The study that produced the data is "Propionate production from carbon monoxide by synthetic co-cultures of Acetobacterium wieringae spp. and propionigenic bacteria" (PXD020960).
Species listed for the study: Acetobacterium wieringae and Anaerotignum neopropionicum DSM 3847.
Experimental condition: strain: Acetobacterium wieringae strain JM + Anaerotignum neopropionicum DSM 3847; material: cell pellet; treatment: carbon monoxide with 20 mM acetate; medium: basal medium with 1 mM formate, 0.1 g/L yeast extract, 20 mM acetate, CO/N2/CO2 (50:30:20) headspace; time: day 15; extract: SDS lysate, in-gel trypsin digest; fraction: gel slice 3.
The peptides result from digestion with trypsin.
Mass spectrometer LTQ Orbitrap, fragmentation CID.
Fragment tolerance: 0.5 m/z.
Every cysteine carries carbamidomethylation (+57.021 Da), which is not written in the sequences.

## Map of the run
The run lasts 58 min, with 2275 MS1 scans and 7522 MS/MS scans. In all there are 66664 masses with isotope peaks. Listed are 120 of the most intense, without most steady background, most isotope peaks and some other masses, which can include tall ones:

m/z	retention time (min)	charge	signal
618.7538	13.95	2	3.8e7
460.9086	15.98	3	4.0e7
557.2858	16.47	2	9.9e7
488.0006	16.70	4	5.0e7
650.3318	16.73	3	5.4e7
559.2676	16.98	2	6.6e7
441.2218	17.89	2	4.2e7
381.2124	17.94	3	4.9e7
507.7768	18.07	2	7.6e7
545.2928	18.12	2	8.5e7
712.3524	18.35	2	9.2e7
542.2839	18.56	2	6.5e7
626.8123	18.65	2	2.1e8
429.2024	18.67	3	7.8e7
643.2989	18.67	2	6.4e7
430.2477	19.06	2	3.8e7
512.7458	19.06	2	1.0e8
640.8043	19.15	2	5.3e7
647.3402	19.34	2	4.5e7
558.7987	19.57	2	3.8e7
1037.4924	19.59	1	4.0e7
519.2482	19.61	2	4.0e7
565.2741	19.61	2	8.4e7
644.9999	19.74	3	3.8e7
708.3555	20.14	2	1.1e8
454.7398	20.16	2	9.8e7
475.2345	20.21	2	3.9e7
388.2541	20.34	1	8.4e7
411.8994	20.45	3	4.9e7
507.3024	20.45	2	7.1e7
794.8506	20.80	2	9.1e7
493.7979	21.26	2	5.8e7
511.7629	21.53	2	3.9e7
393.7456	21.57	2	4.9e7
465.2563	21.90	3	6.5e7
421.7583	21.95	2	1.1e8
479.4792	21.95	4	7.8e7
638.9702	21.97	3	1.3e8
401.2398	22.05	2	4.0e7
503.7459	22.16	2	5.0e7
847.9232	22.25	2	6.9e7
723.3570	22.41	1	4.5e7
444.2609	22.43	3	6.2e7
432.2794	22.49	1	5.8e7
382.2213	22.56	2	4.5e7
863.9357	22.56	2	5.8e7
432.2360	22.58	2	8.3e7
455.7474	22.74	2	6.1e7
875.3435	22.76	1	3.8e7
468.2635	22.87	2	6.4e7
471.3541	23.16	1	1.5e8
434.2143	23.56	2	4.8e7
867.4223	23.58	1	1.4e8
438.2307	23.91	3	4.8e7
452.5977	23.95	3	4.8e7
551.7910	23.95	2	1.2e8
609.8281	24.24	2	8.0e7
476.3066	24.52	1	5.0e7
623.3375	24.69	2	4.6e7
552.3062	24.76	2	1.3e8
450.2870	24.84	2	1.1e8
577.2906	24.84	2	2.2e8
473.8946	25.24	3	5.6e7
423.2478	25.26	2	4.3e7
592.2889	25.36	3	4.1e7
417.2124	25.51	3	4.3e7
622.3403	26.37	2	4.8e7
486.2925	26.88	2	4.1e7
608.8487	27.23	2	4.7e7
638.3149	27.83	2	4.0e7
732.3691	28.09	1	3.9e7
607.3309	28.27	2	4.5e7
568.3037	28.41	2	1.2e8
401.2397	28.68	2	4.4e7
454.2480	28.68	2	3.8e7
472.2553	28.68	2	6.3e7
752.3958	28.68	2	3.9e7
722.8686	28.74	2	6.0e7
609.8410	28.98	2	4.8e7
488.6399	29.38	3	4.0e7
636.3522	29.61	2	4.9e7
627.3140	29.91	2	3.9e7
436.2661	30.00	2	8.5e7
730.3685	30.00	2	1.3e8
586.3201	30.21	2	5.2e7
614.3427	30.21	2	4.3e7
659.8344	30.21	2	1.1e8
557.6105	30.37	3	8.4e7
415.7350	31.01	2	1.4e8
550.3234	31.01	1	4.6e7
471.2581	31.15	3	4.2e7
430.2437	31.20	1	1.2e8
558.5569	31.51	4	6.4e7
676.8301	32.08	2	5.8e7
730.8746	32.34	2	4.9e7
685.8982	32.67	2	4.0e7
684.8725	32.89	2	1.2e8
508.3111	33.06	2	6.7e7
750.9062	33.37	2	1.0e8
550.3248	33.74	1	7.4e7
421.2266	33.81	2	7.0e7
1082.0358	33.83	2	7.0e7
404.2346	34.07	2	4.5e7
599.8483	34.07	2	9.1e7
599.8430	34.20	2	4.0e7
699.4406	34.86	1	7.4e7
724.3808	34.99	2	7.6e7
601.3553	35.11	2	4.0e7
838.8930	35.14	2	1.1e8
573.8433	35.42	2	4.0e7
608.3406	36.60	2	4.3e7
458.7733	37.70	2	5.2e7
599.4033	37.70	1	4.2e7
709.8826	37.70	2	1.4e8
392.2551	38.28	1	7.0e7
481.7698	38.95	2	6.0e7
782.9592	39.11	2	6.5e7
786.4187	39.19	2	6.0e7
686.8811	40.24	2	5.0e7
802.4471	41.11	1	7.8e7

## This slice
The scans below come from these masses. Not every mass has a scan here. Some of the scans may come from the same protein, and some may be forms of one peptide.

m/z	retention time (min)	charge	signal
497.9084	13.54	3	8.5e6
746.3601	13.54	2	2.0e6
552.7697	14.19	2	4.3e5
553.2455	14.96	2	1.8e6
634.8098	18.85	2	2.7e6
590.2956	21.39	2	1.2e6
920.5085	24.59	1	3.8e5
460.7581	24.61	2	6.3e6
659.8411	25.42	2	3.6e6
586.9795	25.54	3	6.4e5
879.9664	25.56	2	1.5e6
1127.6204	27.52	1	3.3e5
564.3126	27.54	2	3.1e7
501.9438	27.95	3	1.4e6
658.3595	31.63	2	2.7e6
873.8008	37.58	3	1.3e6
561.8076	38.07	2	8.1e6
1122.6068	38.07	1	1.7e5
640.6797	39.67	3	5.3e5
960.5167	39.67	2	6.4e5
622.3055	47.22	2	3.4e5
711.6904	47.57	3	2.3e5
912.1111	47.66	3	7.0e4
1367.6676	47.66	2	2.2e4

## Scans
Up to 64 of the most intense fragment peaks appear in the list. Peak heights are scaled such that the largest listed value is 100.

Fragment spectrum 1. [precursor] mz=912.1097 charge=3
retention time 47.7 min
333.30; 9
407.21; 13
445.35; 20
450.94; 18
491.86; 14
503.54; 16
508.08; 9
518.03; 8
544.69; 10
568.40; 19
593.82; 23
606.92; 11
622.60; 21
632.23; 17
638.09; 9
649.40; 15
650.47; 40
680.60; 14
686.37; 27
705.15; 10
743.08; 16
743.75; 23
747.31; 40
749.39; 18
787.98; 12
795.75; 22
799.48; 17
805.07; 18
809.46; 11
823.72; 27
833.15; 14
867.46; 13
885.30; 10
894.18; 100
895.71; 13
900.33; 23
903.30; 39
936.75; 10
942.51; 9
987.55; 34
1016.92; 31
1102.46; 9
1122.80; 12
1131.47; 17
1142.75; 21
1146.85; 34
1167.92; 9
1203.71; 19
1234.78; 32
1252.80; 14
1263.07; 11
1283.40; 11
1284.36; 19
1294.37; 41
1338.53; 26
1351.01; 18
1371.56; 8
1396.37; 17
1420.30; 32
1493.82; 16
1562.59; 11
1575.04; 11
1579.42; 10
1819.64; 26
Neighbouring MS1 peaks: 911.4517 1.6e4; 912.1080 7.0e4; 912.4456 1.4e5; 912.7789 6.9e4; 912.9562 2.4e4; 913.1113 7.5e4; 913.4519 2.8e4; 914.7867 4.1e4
Marked peaks: 1142.75 -> y11; 900.33 -> y18++; 1294.37 -> y25++; 1420.30 -> b13; 1819.64 -> b17; 1131.47 -> b22++; 1234.78 -> y24-H2O++; 787.98 -> b15-H2O++; 987.55 -> b19-H2O++
Hits:
#1 M(+15.99)TEDNLQSEVDAATANITAAQANLVK (very likely, 85%)
#2 anything else (long shot, 15%)

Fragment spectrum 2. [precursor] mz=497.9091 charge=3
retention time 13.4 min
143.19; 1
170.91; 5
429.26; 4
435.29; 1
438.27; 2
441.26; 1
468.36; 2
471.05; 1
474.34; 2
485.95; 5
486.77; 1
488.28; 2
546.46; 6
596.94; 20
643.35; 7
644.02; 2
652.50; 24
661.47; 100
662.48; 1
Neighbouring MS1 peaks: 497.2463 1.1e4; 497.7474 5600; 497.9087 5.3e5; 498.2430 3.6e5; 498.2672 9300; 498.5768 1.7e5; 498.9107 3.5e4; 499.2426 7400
Marked peaks: 438.27 -> y7++; 546.46 -> y9++; 596.94 -> y10++; 661.47 -> y11++; 170.91 -> b2; 429.26 -> y7-H2O++; 652.50 -> y11-H2O++
Hits:
#1 AVETTDTTHM(+15.99)TLR (very likely, 90%)

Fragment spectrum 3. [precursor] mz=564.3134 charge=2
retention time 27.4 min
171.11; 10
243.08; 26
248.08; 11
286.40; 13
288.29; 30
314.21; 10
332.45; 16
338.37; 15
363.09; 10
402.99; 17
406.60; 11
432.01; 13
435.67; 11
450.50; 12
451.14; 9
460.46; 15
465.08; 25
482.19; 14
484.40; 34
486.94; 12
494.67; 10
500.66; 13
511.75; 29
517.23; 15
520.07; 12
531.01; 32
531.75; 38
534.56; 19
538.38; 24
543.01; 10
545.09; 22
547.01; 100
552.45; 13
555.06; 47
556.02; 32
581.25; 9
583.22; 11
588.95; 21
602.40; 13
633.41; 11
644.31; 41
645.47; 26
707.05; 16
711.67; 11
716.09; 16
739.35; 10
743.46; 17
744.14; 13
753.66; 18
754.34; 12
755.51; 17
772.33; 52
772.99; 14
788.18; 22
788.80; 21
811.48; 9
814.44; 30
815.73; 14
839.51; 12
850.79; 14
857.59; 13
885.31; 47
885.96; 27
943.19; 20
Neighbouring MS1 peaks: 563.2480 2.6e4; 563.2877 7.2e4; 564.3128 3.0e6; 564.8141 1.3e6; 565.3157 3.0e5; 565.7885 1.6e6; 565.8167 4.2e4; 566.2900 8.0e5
Marked peaks: 531.01 -> y4; 644.31 -> y5; 772.33 -> y6; 885.31 -> y7; 243.08 -> b2; 484.40 -> b4; 839.51 -> b7; 555.06 -> prec-H2O++
Hits:
#1 NQLQLELNR (near certain, 98%)

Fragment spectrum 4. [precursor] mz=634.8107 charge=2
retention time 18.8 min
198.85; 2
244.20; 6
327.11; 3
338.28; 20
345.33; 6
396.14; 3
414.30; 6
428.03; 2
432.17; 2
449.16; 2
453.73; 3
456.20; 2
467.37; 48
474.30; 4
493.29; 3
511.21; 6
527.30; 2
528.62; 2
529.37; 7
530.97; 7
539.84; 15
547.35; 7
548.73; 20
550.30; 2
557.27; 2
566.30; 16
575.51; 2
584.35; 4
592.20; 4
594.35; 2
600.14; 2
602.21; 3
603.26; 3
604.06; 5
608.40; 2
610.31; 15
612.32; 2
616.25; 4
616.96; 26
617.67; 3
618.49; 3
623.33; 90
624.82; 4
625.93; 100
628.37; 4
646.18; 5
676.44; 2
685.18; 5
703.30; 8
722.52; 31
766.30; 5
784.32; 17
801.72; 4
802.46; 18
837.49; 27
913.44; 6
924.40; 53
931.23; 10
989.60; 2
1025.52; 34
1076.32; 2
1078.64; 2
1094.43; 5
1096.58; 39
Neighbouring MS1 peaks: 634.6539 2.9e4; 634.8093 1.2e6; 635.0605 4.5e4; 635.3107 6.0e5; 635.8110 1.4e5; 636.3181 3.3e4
Marked peaks: 338.28 -> y2; 467.37 -> y3; 566.30 -> y4; 623.33 -> y5; 722.52 -> y6; 837.49 -> y7; 924.40 -> y8; 1025.52 -> y9; 1096.58 -> y10; 548.73 -> y10++; 584.35 -> y11++; 244.20 -> b3; 345.33 -> b4; 547.35 -> b6; 703.30 -> b8; 802.46 -> b9; 1094.43 -> b11; 539.84 -> y10-H2O++; 414.30 -> b5-H2O; 529.37 -> b6-H2O; 628.37 -> b7-H2O; 784.32 -> b9-H2O; 913.44 -> b10-H2O; 625.93 -> prec-H2O++
Hits:
#1 TAATSDVGVEYR (near certain, 99%)

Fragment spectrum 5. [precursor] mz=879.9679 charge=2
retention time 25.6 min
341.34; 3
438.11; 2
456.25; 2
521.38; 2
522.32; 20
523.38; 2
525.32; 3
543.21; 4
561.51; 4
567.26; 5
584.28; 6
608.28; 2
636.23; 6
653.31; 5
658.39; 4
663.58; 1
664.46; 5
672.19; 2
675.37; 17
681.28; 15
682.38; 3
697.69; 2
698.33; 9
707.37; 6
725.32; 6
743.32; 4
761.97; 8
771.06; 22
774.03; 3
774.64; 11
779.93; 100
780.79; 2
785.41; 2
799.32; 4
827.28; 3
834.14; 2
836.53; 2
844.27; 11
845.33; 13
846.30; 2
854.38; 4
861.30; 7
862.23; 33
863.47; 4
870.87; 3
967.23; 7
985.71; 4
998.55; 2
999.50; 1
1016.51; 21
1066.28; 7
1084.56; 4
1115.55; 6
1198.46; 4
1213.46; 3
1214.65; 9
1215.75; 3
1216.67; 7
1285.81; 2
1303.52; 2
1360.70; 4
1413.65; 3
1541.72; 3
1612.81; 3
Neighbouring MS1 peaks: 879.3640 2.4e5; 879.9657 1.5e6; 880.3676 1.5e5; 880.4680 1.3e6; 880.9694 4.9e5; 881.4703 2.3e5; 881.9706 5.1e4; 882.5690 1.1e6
Marked peaks: 675.37 -> y6; 1016.51 -> y9; 1115.55 -> y10; 1216.67 -> y11; 1360.70 -> y13; 681.28 -> y13++; 779.93 -> y15++; 836.53 -> y16++; 743.32 -> b8; 1084.56 -> b11; 1413.65 -> b14; 1612.81 -> b16; 658.39 -> y6-NH3; 998.55 -> y9-H2O; 771.06 -> y15-H2O++; 525.32 -> b6-H2O; 725.32 -> b8-H2O; 854.38 -> b9-H2O
Hits:
#1 SLPTGSTVEIVNSQQAK (near certain, 99%)

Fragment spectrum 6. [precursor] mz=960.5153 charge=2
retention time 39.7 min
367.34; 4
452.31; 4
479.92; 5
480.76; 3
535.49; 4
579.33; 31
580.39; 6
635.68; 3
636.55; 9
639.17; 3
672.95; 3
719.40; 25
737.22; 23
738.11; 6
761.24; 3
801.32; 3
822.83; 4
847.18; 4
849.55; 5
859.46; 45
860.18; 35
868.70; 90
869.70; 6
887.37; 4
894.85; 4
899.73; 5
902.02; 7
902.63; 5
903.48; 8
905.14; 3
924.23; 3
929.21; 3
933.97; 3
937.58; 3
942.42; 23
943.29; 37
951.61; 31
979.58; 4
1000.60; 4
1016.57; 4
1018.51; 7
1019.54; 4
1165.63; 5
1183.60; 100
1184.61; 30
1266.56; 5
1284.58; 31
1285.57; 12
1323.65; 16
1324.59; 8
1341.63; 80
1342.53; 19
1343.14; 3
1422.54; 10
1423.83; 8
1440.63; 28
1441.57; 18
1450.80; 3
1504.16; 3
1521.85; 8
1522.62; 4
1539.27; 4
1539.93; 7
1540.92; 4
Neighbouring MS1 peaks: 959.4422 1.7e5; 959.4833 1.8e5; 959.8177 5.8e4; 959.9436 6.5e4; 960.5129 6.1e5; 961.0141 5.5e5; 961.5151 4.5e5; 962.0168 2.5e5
Marked peaks: 801.32 -> y7; 1183.60 -> y11; 1284.58 -> y12; 1341.63 -> y13; 1440.63 -> y14; 868.70 -> y17++; 579.33 -> b6; 636.55 -> b7; 737.22 -> b8; 1018.51 -> b11; 1450.80 -> b15; 1521.85 -> b16; 1165.63 -> y11-H2O; 1266.56 -> y12-H2O; 1323.65 -> y13-H2O; 859.46 -> y17-H2O++; 719.40 -> b8-H2O; 1000.60 -> b11-H2O; 452.31 -> a5; 951.61 -> prec-H2O++; 580.39 -> b6 isotope; 738.11 -> b8 isotope; 1019.54 -> b11 isotope; 1184.61 -> y11 isotope; 1285.57 -> y12 isotope; 1324.59 -> y13-H2O isotope; 1342.53 -> y13 isotope; 1441.57 -> y14 isotope
Hits:
#1 IAPVVVGTPAITETTAGHW (near certain, 99%)

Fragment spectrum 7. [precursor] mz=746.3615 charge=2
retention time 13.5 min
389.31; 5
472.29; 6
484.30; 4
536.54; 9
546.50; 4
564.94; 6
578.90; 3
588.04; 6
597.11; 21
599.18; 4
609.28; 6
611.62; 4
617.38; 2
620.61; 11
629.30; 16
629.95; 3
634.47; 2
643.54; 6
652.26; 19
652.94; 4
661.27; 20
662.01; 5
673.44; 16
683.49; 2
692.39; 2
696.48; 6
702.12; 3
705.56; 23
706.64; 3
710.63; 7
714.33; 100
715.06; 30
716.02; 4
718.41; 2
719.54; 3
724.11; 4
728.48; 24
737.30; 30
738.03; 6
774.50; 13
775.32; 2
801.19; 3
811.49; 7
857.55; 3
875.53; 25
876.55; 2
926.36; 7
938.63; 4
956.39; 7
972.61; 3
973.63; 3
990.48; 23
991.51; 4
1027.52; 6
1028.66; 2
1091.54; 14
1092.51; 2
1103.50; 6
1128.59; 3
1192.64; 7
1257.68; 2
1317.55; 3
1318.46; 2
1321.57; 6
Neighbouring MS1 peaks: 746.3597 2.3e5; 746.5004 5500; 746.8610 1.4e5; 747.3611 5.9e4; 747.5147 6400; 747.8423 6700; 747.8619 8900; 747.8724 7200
Same neutral mass as scan 2, in a different charge state and at about the same time. The peaks in common include scan 2's y9++, y10++ and y11++.
Marked peaks: 389.31 -> y3; 536.54 -> y4; 673.44 -> y5; 774.50 -> y6; 875.53 -> y7; 990.48 -> y8; 1091.54 -> y9; 546.50 -> y9++; 1192.64 -> y10; 597.11 -> y10++; 661.27 -> y11++; 617.38 -> b6; 718.41 -> b7; 956.39 -> b9; 1103.50 -> b10; 1317.55 -> b12; 857.55 -> y7-H2O; 972.61 -> y8-H2O; 484.30 -> b5-H2O; 737.30 -> prec-H2O++; 775.32 -> y6 isotope; 876.55 -> y7 isotope; 991.51 -> y8 isotope; 1092.51 -> y9 isotope; 1318.46 -> b12 isotope
Hits:
#1 AVETTDTTHM(+15.99)TLR (near certain, 99%)

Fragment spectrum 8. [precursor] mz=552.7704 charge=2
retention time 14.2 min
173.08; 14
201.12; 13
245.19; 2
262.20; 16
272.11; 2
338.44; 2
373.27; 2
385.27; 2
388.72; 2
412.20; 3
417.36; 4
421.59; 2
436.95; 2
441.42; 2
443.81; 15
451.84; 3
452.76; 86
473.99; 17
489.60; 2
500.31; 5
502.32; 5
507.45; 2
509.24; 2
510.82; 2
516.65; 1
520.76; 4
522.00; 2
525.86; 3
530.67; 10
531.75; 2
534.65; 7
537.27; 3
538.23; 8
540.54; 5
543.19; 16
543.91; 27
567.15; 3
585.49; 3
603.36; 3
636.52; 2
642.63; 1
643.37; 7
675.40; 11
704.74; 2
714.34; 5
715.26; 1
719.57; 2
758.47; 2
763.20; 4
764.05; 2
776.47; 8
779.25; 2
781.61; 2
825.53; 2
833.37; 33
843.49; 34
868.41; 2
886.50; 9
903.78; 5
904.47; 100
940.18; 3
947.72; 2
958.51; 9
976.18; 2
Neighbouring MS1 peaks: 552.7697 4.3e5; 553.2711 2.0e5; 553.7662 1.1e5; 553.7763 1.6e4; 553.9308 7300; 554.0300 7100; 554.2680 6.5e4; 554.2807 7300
Marked peaks: 262.20 -> y2; 538.23 -> y4; 675.40 -> y5; 776.47 -> y6; 833.37 -> y7; 417.36 -> y7++; 904.47 -> y8; 452.76 -> y8++; 502.32 -> y9++; 201.12 -> b2; 714.34 -> b7; 843.49 -> b8; 958.51 -> b9; 373.27 -> y3-H2O; 758.47 -> y6-H2O; 886.50 -> y8-H2O; 443.81 -> y8-H2O++; 412.20 -> b5-H2O; 825.53 -> b8-H2O; 173.08 -> a2; 543.91 -> prec-H2O++; 715.26 -> b7 isotope
Hits:
#1 TVAGTHFEDK (near certain, 99%)

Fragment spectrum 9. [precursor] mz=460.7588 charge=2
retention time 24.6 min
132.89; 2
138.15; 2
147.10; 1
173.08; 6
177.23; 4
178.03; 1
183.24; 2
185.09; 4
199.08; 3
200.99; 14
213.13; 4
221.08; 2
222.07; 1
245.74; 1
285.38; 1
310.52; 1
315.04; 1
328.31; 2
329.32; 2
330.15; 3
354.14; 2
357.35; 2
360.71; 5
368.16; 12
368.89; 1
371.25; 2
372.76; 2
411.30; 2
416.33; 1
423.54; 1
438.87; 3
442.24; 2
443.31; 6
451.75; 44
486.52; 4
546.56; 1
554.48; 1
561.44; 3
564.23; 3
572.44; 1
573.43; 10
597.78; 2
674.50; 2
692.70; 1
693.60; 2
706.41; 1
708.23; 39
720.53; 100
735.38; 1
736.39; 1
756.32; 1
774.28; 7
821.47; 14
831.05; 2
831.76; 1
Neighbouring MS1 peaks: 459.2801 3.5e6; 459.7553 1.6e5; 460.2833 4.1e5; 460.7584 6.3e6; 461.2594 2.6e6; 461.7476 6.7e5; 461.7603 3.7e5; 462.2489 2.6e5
Marked peaks: 357.35 -> y3; 486.52 -> y4; 573.43 -> y5; 720.53 -> y6; 360.71 -> y6++; 821.47 -> y7; 411.30 -> y7++; 200.99 -> b2; 564.23 -> b5; 774.28 -> b7; 330.15 -> b3-H2O; 173.08 -> a2; 451.75 -> prec-H2O++
Hits:
#1 VTFSEPIK (near certain, 99%)

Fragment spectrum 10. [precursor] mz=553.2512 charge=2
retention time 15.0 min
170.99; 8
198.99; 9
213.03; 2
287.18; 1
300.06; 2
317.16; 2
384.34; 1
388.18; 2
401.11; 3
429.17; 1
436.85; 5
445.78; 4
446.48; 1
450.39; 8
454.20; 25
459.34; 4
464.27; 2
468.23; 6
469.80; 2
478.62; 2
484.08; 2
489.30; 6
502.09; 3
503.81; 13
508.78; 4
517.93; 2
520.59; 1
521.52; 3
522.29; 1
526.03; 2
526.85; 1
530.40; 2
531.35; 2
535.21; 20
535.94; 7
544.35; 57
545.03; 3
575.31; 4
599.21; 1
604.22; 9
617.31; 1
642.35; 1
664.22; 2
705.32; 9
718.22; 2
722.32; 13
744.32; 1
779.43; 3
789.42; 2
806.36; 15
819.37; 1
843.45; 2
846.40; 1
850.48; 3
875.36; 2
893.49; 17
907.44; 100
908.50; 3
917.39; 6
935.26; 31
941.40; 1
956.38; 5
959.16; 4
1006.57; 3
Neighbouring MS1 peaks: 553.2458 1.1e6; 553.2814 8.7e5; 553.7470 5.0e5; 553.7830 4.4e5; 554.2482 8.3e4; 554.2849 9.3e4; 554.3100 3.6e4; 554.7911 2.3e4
Against scan 7, this peptide measures about 386.22 Da lighter. Recurring here: scan 7's b9. Moved by the same mass: that scan's y6 to 388.18 (y3 here), y7 to 489.30 (y4 here), y8 to 604.22 (y5 here), y9 to 705.32 (y6 here), y10 to 806.36 (y7 here).
Marked peaks: 388.18 -> y3; 489.30 -> y4; 604.22 -> y5; 705.32 -> y6; 806.36 -> y7; 935.26 -> y8; 468.23 -> y8++; 170.99 -> b2; 300.06 -> b3; 401.11 -> b4; 502.09 -> b5; 956.38 -> b9; 917.39 -> y8-H2O; 484.08 -> b5-H2O; 544.35 -> prec-H2O++
Hits:
#1 AVETTDTTHM (very likely, 90%)

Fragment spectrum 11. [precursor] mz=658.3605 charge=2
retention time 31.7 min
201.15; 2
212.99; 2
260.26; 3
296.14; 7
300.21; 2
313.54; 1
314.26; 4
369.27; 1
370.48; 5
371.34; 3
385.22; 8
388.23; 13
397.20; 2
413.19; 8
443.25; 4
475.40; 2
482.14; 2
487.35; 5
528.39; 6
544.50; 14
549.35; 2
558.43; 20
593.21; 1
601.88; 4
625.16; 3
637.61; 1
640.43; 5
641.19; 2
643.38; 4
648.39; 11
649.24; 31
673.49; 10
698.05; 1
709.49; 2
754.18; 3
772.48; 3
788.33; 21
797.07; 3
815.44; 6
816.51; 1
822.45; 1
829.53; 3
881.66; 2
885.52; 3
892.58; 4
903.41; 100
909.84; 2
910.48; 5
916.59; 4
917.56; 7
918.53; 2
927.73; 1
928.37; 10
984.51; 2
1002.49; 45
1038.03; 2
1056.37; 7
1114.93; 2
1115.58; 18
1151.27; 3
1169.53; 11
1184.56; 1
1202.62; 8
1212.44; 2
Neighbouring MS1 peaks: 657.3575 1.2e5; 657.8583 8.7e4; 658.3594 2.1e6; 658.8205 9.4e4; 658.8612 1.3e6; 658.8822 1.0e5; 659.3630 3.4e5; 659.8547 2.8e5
Marked peaks: 260.26 -> y2; 388.23 -> y3; 487.35 -> y4; 544.50 -> y5; 673.49 -> y6; 788.33 -> y7; 903.41 -> y8; 1002.49 -> y9; 1115.58 -> y10; 558.43 -> y10++; 1202.62 -> y11; 601.88 -> y11++; 314.26 -> b3; 413.19 -> b4; 528.39 -> b5; 643.38 -> b6; 772.48 -> b7; 829.53 -> b8; 928.37 -> b9; 1056.37 -> b10; 1169.53 -> b11; 885.52 -> y8-H2O; 296.14 -> b3-H2O; 625.16 -> b6-H2O; 910.48 -> b9-H2O; 385.22 -> a4; 649.24 -> prec-H2O++
Hits:
#1 ISLVDDEGVQLK (near certain, 99%)

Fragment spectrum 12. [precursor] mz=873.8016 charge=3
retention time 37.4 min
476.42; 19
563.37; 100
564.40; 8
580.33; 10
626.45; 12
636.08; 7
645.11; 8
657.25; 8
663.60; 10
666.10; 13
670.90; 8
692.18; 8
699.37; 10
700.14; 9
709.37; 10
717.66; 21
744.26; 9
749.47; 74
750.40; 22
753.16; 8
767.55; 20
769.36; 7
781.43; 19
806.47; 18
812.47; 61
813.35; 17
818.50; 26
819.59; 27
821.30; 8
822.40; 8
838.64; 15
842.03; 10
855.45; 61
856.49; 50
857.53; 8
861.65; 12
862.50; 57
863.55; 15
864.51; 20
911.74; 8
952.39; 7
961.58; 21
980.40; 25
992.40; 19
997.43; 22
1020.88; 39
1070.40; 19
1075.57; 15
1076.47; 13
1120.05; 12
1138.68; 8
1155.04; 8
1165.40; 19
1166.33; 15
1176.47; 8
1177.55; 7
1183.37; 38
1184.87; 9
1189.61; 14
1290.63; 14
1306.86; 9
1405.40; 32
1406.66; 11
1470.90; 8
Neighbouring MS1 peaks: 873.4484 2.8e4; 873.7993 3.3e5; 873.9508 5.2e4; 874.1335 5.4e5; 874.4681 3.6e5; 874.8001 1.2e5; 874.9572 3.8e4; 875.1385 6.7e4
Marked peaks: 636.08 -> y12++; 992.40 -> y19++; 1020.88 -> y20++; 1070.40 -> y21++; 1120.05 -> y22++; 812.47 -> y24+++; 980.40 -> b20++
Hits:
#1 IAPVVVGTPAITETTAGHWGQTLGDK (long shot, 30%)
#2 anything else (likely, 70%)

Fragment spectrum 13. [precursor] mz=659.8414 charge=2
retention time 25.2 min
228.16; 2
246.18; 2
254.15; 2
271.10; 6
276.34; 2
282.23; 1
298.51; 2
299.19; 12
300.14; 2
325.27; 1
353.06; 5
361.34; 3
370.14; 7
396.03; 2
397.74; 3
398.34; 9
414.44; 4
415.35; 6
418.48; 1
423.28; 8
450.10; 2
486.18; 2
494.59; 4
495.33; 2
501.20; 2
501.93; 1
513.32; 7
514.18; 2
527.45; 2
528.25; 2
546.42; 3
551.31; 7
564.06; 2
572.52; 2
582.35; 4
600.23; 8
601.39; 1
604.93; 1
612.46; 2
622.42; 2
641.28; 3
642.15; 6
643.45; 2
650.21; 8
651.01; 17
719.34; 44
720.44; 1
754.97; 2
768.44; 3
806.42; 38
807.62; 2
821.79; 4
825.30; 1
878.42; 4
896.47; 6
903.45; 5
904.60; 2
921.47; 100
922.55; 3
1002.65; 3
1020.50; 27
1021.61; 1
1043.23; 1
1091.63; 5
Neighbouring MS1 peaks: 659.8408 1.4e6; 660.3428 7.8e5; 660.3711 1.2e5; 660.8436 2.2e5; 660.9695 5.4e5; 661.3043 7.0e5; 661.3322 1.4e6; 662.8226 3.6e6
Marked peaks: 423.28 -> y3; 551.31 -> y5; 719.34 -> y7; 806.42 -> y8; 921.47 -> y9; 1020.50 -> y10; 1091.63 -> y11; 546.42 -> y11++; 228.16 -> b3; 299.19 -> b4; 398.34 -> b5; 513.32 -> b6; 600.23 -> b7; 768.44 -> b9; 896.47 -> b11; 903.45 -> y9-H2O; 1002.65 -> y10-H2O; 582.35 -> b7-H2O; 878.42 -> b11-H2O; 271.10 -> a4; 651.01 -> prec-H2O++; 514.18 -> b6 isotope; 601.39 -> b7 isotope; 720.44 -> y7 isotope; 807.62 -> y8 isotope; 904.60 -> y9-H2O isotope; 922.55 -> y9 isotope; 1021.61 -> y10 isotope
Hits:
#1 VGAAVDSPAGAFTR (near certain, 99%)

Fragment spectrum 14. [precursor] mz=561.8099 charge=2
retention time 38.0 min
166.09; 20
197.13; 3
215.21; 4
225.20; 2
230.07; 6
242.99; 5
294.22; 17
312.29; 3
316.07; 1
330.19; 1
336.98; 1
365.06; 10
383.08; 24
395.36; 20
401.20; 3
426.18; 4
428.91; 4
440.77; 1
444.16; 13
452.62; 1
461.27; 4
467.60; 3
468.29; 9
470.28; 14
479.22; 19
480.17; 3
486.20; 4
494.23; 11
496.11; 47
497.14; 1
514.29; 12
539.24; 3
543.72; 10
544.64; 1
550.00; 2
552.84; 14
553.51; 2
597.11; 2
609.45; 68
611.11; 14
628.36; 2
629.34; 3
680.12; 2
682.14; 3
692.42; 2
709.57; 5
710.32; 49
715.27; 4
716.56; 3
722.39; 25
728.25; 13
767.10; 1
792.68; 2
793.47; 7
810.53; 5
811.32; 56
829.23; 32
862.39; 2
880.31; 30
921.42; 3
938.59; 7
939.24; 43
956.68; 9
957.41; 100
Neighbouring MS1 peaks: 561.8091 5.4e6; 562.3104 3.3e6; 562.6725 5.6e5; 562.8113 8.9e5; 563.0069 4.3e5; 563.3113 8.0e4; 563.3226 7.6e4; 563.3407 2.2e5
Marked peaks: 166.09 -> y1; 294.22 -> y2; 395.36 -> y3; 494.23 -> y4; 609.45 -> y5; 722.39 -> y6; 793.47 -> y7; 880.31 -> y8; 242.99 -> b2; 401.20 -> b4; 514.29 -> b5; 629.34 -> b6; 728.25 -> b7; 829.23 -> b8; 957.41 -> b9; 479.22 -> b9++; 312.29 -> b3-H2O; 383.08 -> b4-H2O; 496.11 -> b5-H2O; 611.11 -> b6-H2O; 710.32 -> b7-H2O; 811.32 -> b8-H2O; 215.21 -> a2; 486.20 -> a5; 552.84 -> prec-H2O++; 497.14 -> b5-H2O isotope
Hits:
#1 ELSAIDVTKF (near certain, 99%)

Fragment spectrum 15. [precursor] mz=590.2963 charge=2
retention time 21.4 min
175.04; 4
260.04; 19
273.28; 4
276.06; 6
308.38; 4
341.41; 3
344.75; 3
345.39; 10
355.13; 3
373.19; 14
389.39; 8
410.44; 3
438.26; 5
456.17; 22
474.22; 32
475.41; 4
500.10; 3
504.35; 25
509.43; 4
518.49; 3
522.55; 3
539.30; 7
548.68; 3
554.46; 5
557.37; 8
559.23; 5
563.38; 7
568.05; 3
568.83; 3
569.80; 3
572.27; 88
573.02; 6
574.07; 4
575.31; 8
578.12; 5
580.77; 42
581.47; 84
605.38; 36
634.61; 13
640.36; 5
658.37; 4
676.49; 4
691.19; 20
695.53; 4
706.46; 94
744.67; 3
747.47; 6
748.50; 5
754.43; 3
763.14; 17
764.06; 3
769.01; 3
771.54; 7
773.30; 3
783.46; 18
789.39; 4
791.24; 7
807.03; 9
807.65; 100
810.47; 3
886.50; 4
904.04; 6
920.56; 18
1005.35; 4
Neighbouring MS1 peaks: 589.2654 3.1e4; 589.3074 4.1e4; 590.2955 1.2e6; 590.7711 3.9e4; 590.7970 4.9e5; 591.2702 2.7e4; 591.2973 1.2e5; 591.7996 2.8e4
Marked peaks: 175.04 -> y1; 389.39 -> y3; 504.35 -> y4; 605.38 -> y5; 706.46 -> y6; 807.65 -> y7; 920.56 -> y8; 260.04 -> b3; 373.19 -> b4; 474.22 -> b5; 575.31 -> b6; 676.49 -> b7; 789.39 -> y7-H2O; 355.13 -> b4-H2O; 456.17 -> b5-H2O; 557.37 -> b6-H2O; 658.37 -> b7-H2O; 773.30 -> b8-H2O; 886.50 -> b9-H2O; 581.47 -> prec-H2O++; 475.41 -> b5 isotope
Hits:
#1 SGDLTTTDLTR (near certain, 99%)

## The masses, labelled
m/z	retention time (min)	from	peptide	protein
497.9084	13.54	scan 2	AVETTDTTHM(+15.99)TLR	Clostridial hydrophobic W (A0A5D0WNU2)
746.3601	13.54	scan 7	AVETTDTTHM(+15.99)TLR	Clostridial hydrophobic W (A0A5D0WNU2)
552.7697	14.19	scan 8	TVAGTHFEDK	Clostridial hydrophobic W (A0A5D0WNU2)
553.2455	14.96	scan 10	AVETTDTTHM	Clostridial hydrophobic W (A0A5D0WNU2)
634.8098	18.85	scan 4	TAATSDVGVEYR	Clostridial hydrophobic W (A0A5D0WNU2)
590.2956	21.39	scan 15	SGDLTTTDLTR	Clostridial hydrophobic W (A0A5D0WNU2)
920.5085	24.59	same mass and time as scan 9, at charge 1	VTFSEPIK	Clostridial hydrophobic W (A0A5D0WNU2)
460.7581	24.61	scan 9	VTFSEPIK	Clostridial hydrophobic W (A0A5D0WNU2)
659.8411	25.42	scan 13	VGAAVDSPAGAFTR	Clostridial hydrophobic W (A0A5D0WNU2)
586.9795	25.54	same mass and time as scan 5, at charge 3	SLPTGSTVEIVNSQQAK	Clostridial hydrophobic W (A0A5D0WNU2)
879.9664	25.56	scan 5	SLPTGSTVEIVNSQQAK	Clostridial hydrophobic W (A0A5D0WNU2)
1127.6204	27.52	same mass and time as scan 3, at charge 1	NQLQLELNR	Clostridial hydrophobic W (A0A5D0WNU2)
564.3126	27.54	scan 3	NQLQLELNR	Clostridial hydrophobic W (A0A5D0WNU2)
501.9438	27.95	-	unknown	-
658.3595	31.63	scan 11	ISLVDDEGVQLK	Clostridial hydrophobic W (A0A5D0WNU2)
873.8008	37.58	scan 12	IAPVVVGTPAITETTAGHWGQTLGDK (only a guess)	Clostridial hydrophobic W (A0A5D0WNU2), if the peptide is right
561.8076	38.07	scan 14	ELSAIDVTKF	Clostridial hydrophobic W (A0A5D0WNU2)
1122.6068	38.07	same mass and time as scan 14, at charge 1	ELSAIDVTKF	Clostridial hydrophobic W (A0A5D0WNU2)
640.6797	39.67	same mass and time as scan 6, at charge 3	IAPVVVGTPAITETTAGHW	Clostridial hydrophobic W (A0A5D0WNU2)
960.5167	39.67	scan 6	IAPVVVGTPAITETTAGHW	Clostridial hydrophobic W (A0A5D0WNU2)
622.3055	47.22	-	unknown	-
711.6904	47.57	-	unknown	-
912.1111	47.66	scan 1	M(+15.99)TEDNLQSEVDAATANITAAQANLVK	Clostridial hydrophobic W (A0A5D0WNU2)
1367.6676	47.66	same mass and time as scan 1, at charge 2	M(+15.99)TEDNLQSEVDAATANITAAQANLVK	Clostridial hydrophobic W (A0A5D0WNU2)

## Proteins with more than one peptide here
- Scans 1, 2, 3, 4, 5, 6, 7, 8, 9, 10, 11, 13, 14 and 15: 13 peptides of Clostridial hydrophobic W (FXB42_07820, A0A5D0WNU2, Acetobacterium wieringae). These scans cover residues 44-55, 138-149, 229-254, 368-375, 718-734, 800-818, 847-857, 884-893, 900-912, 988-1006 and 1090-1103 of its 1113 residues. Scan 12 may belong here too.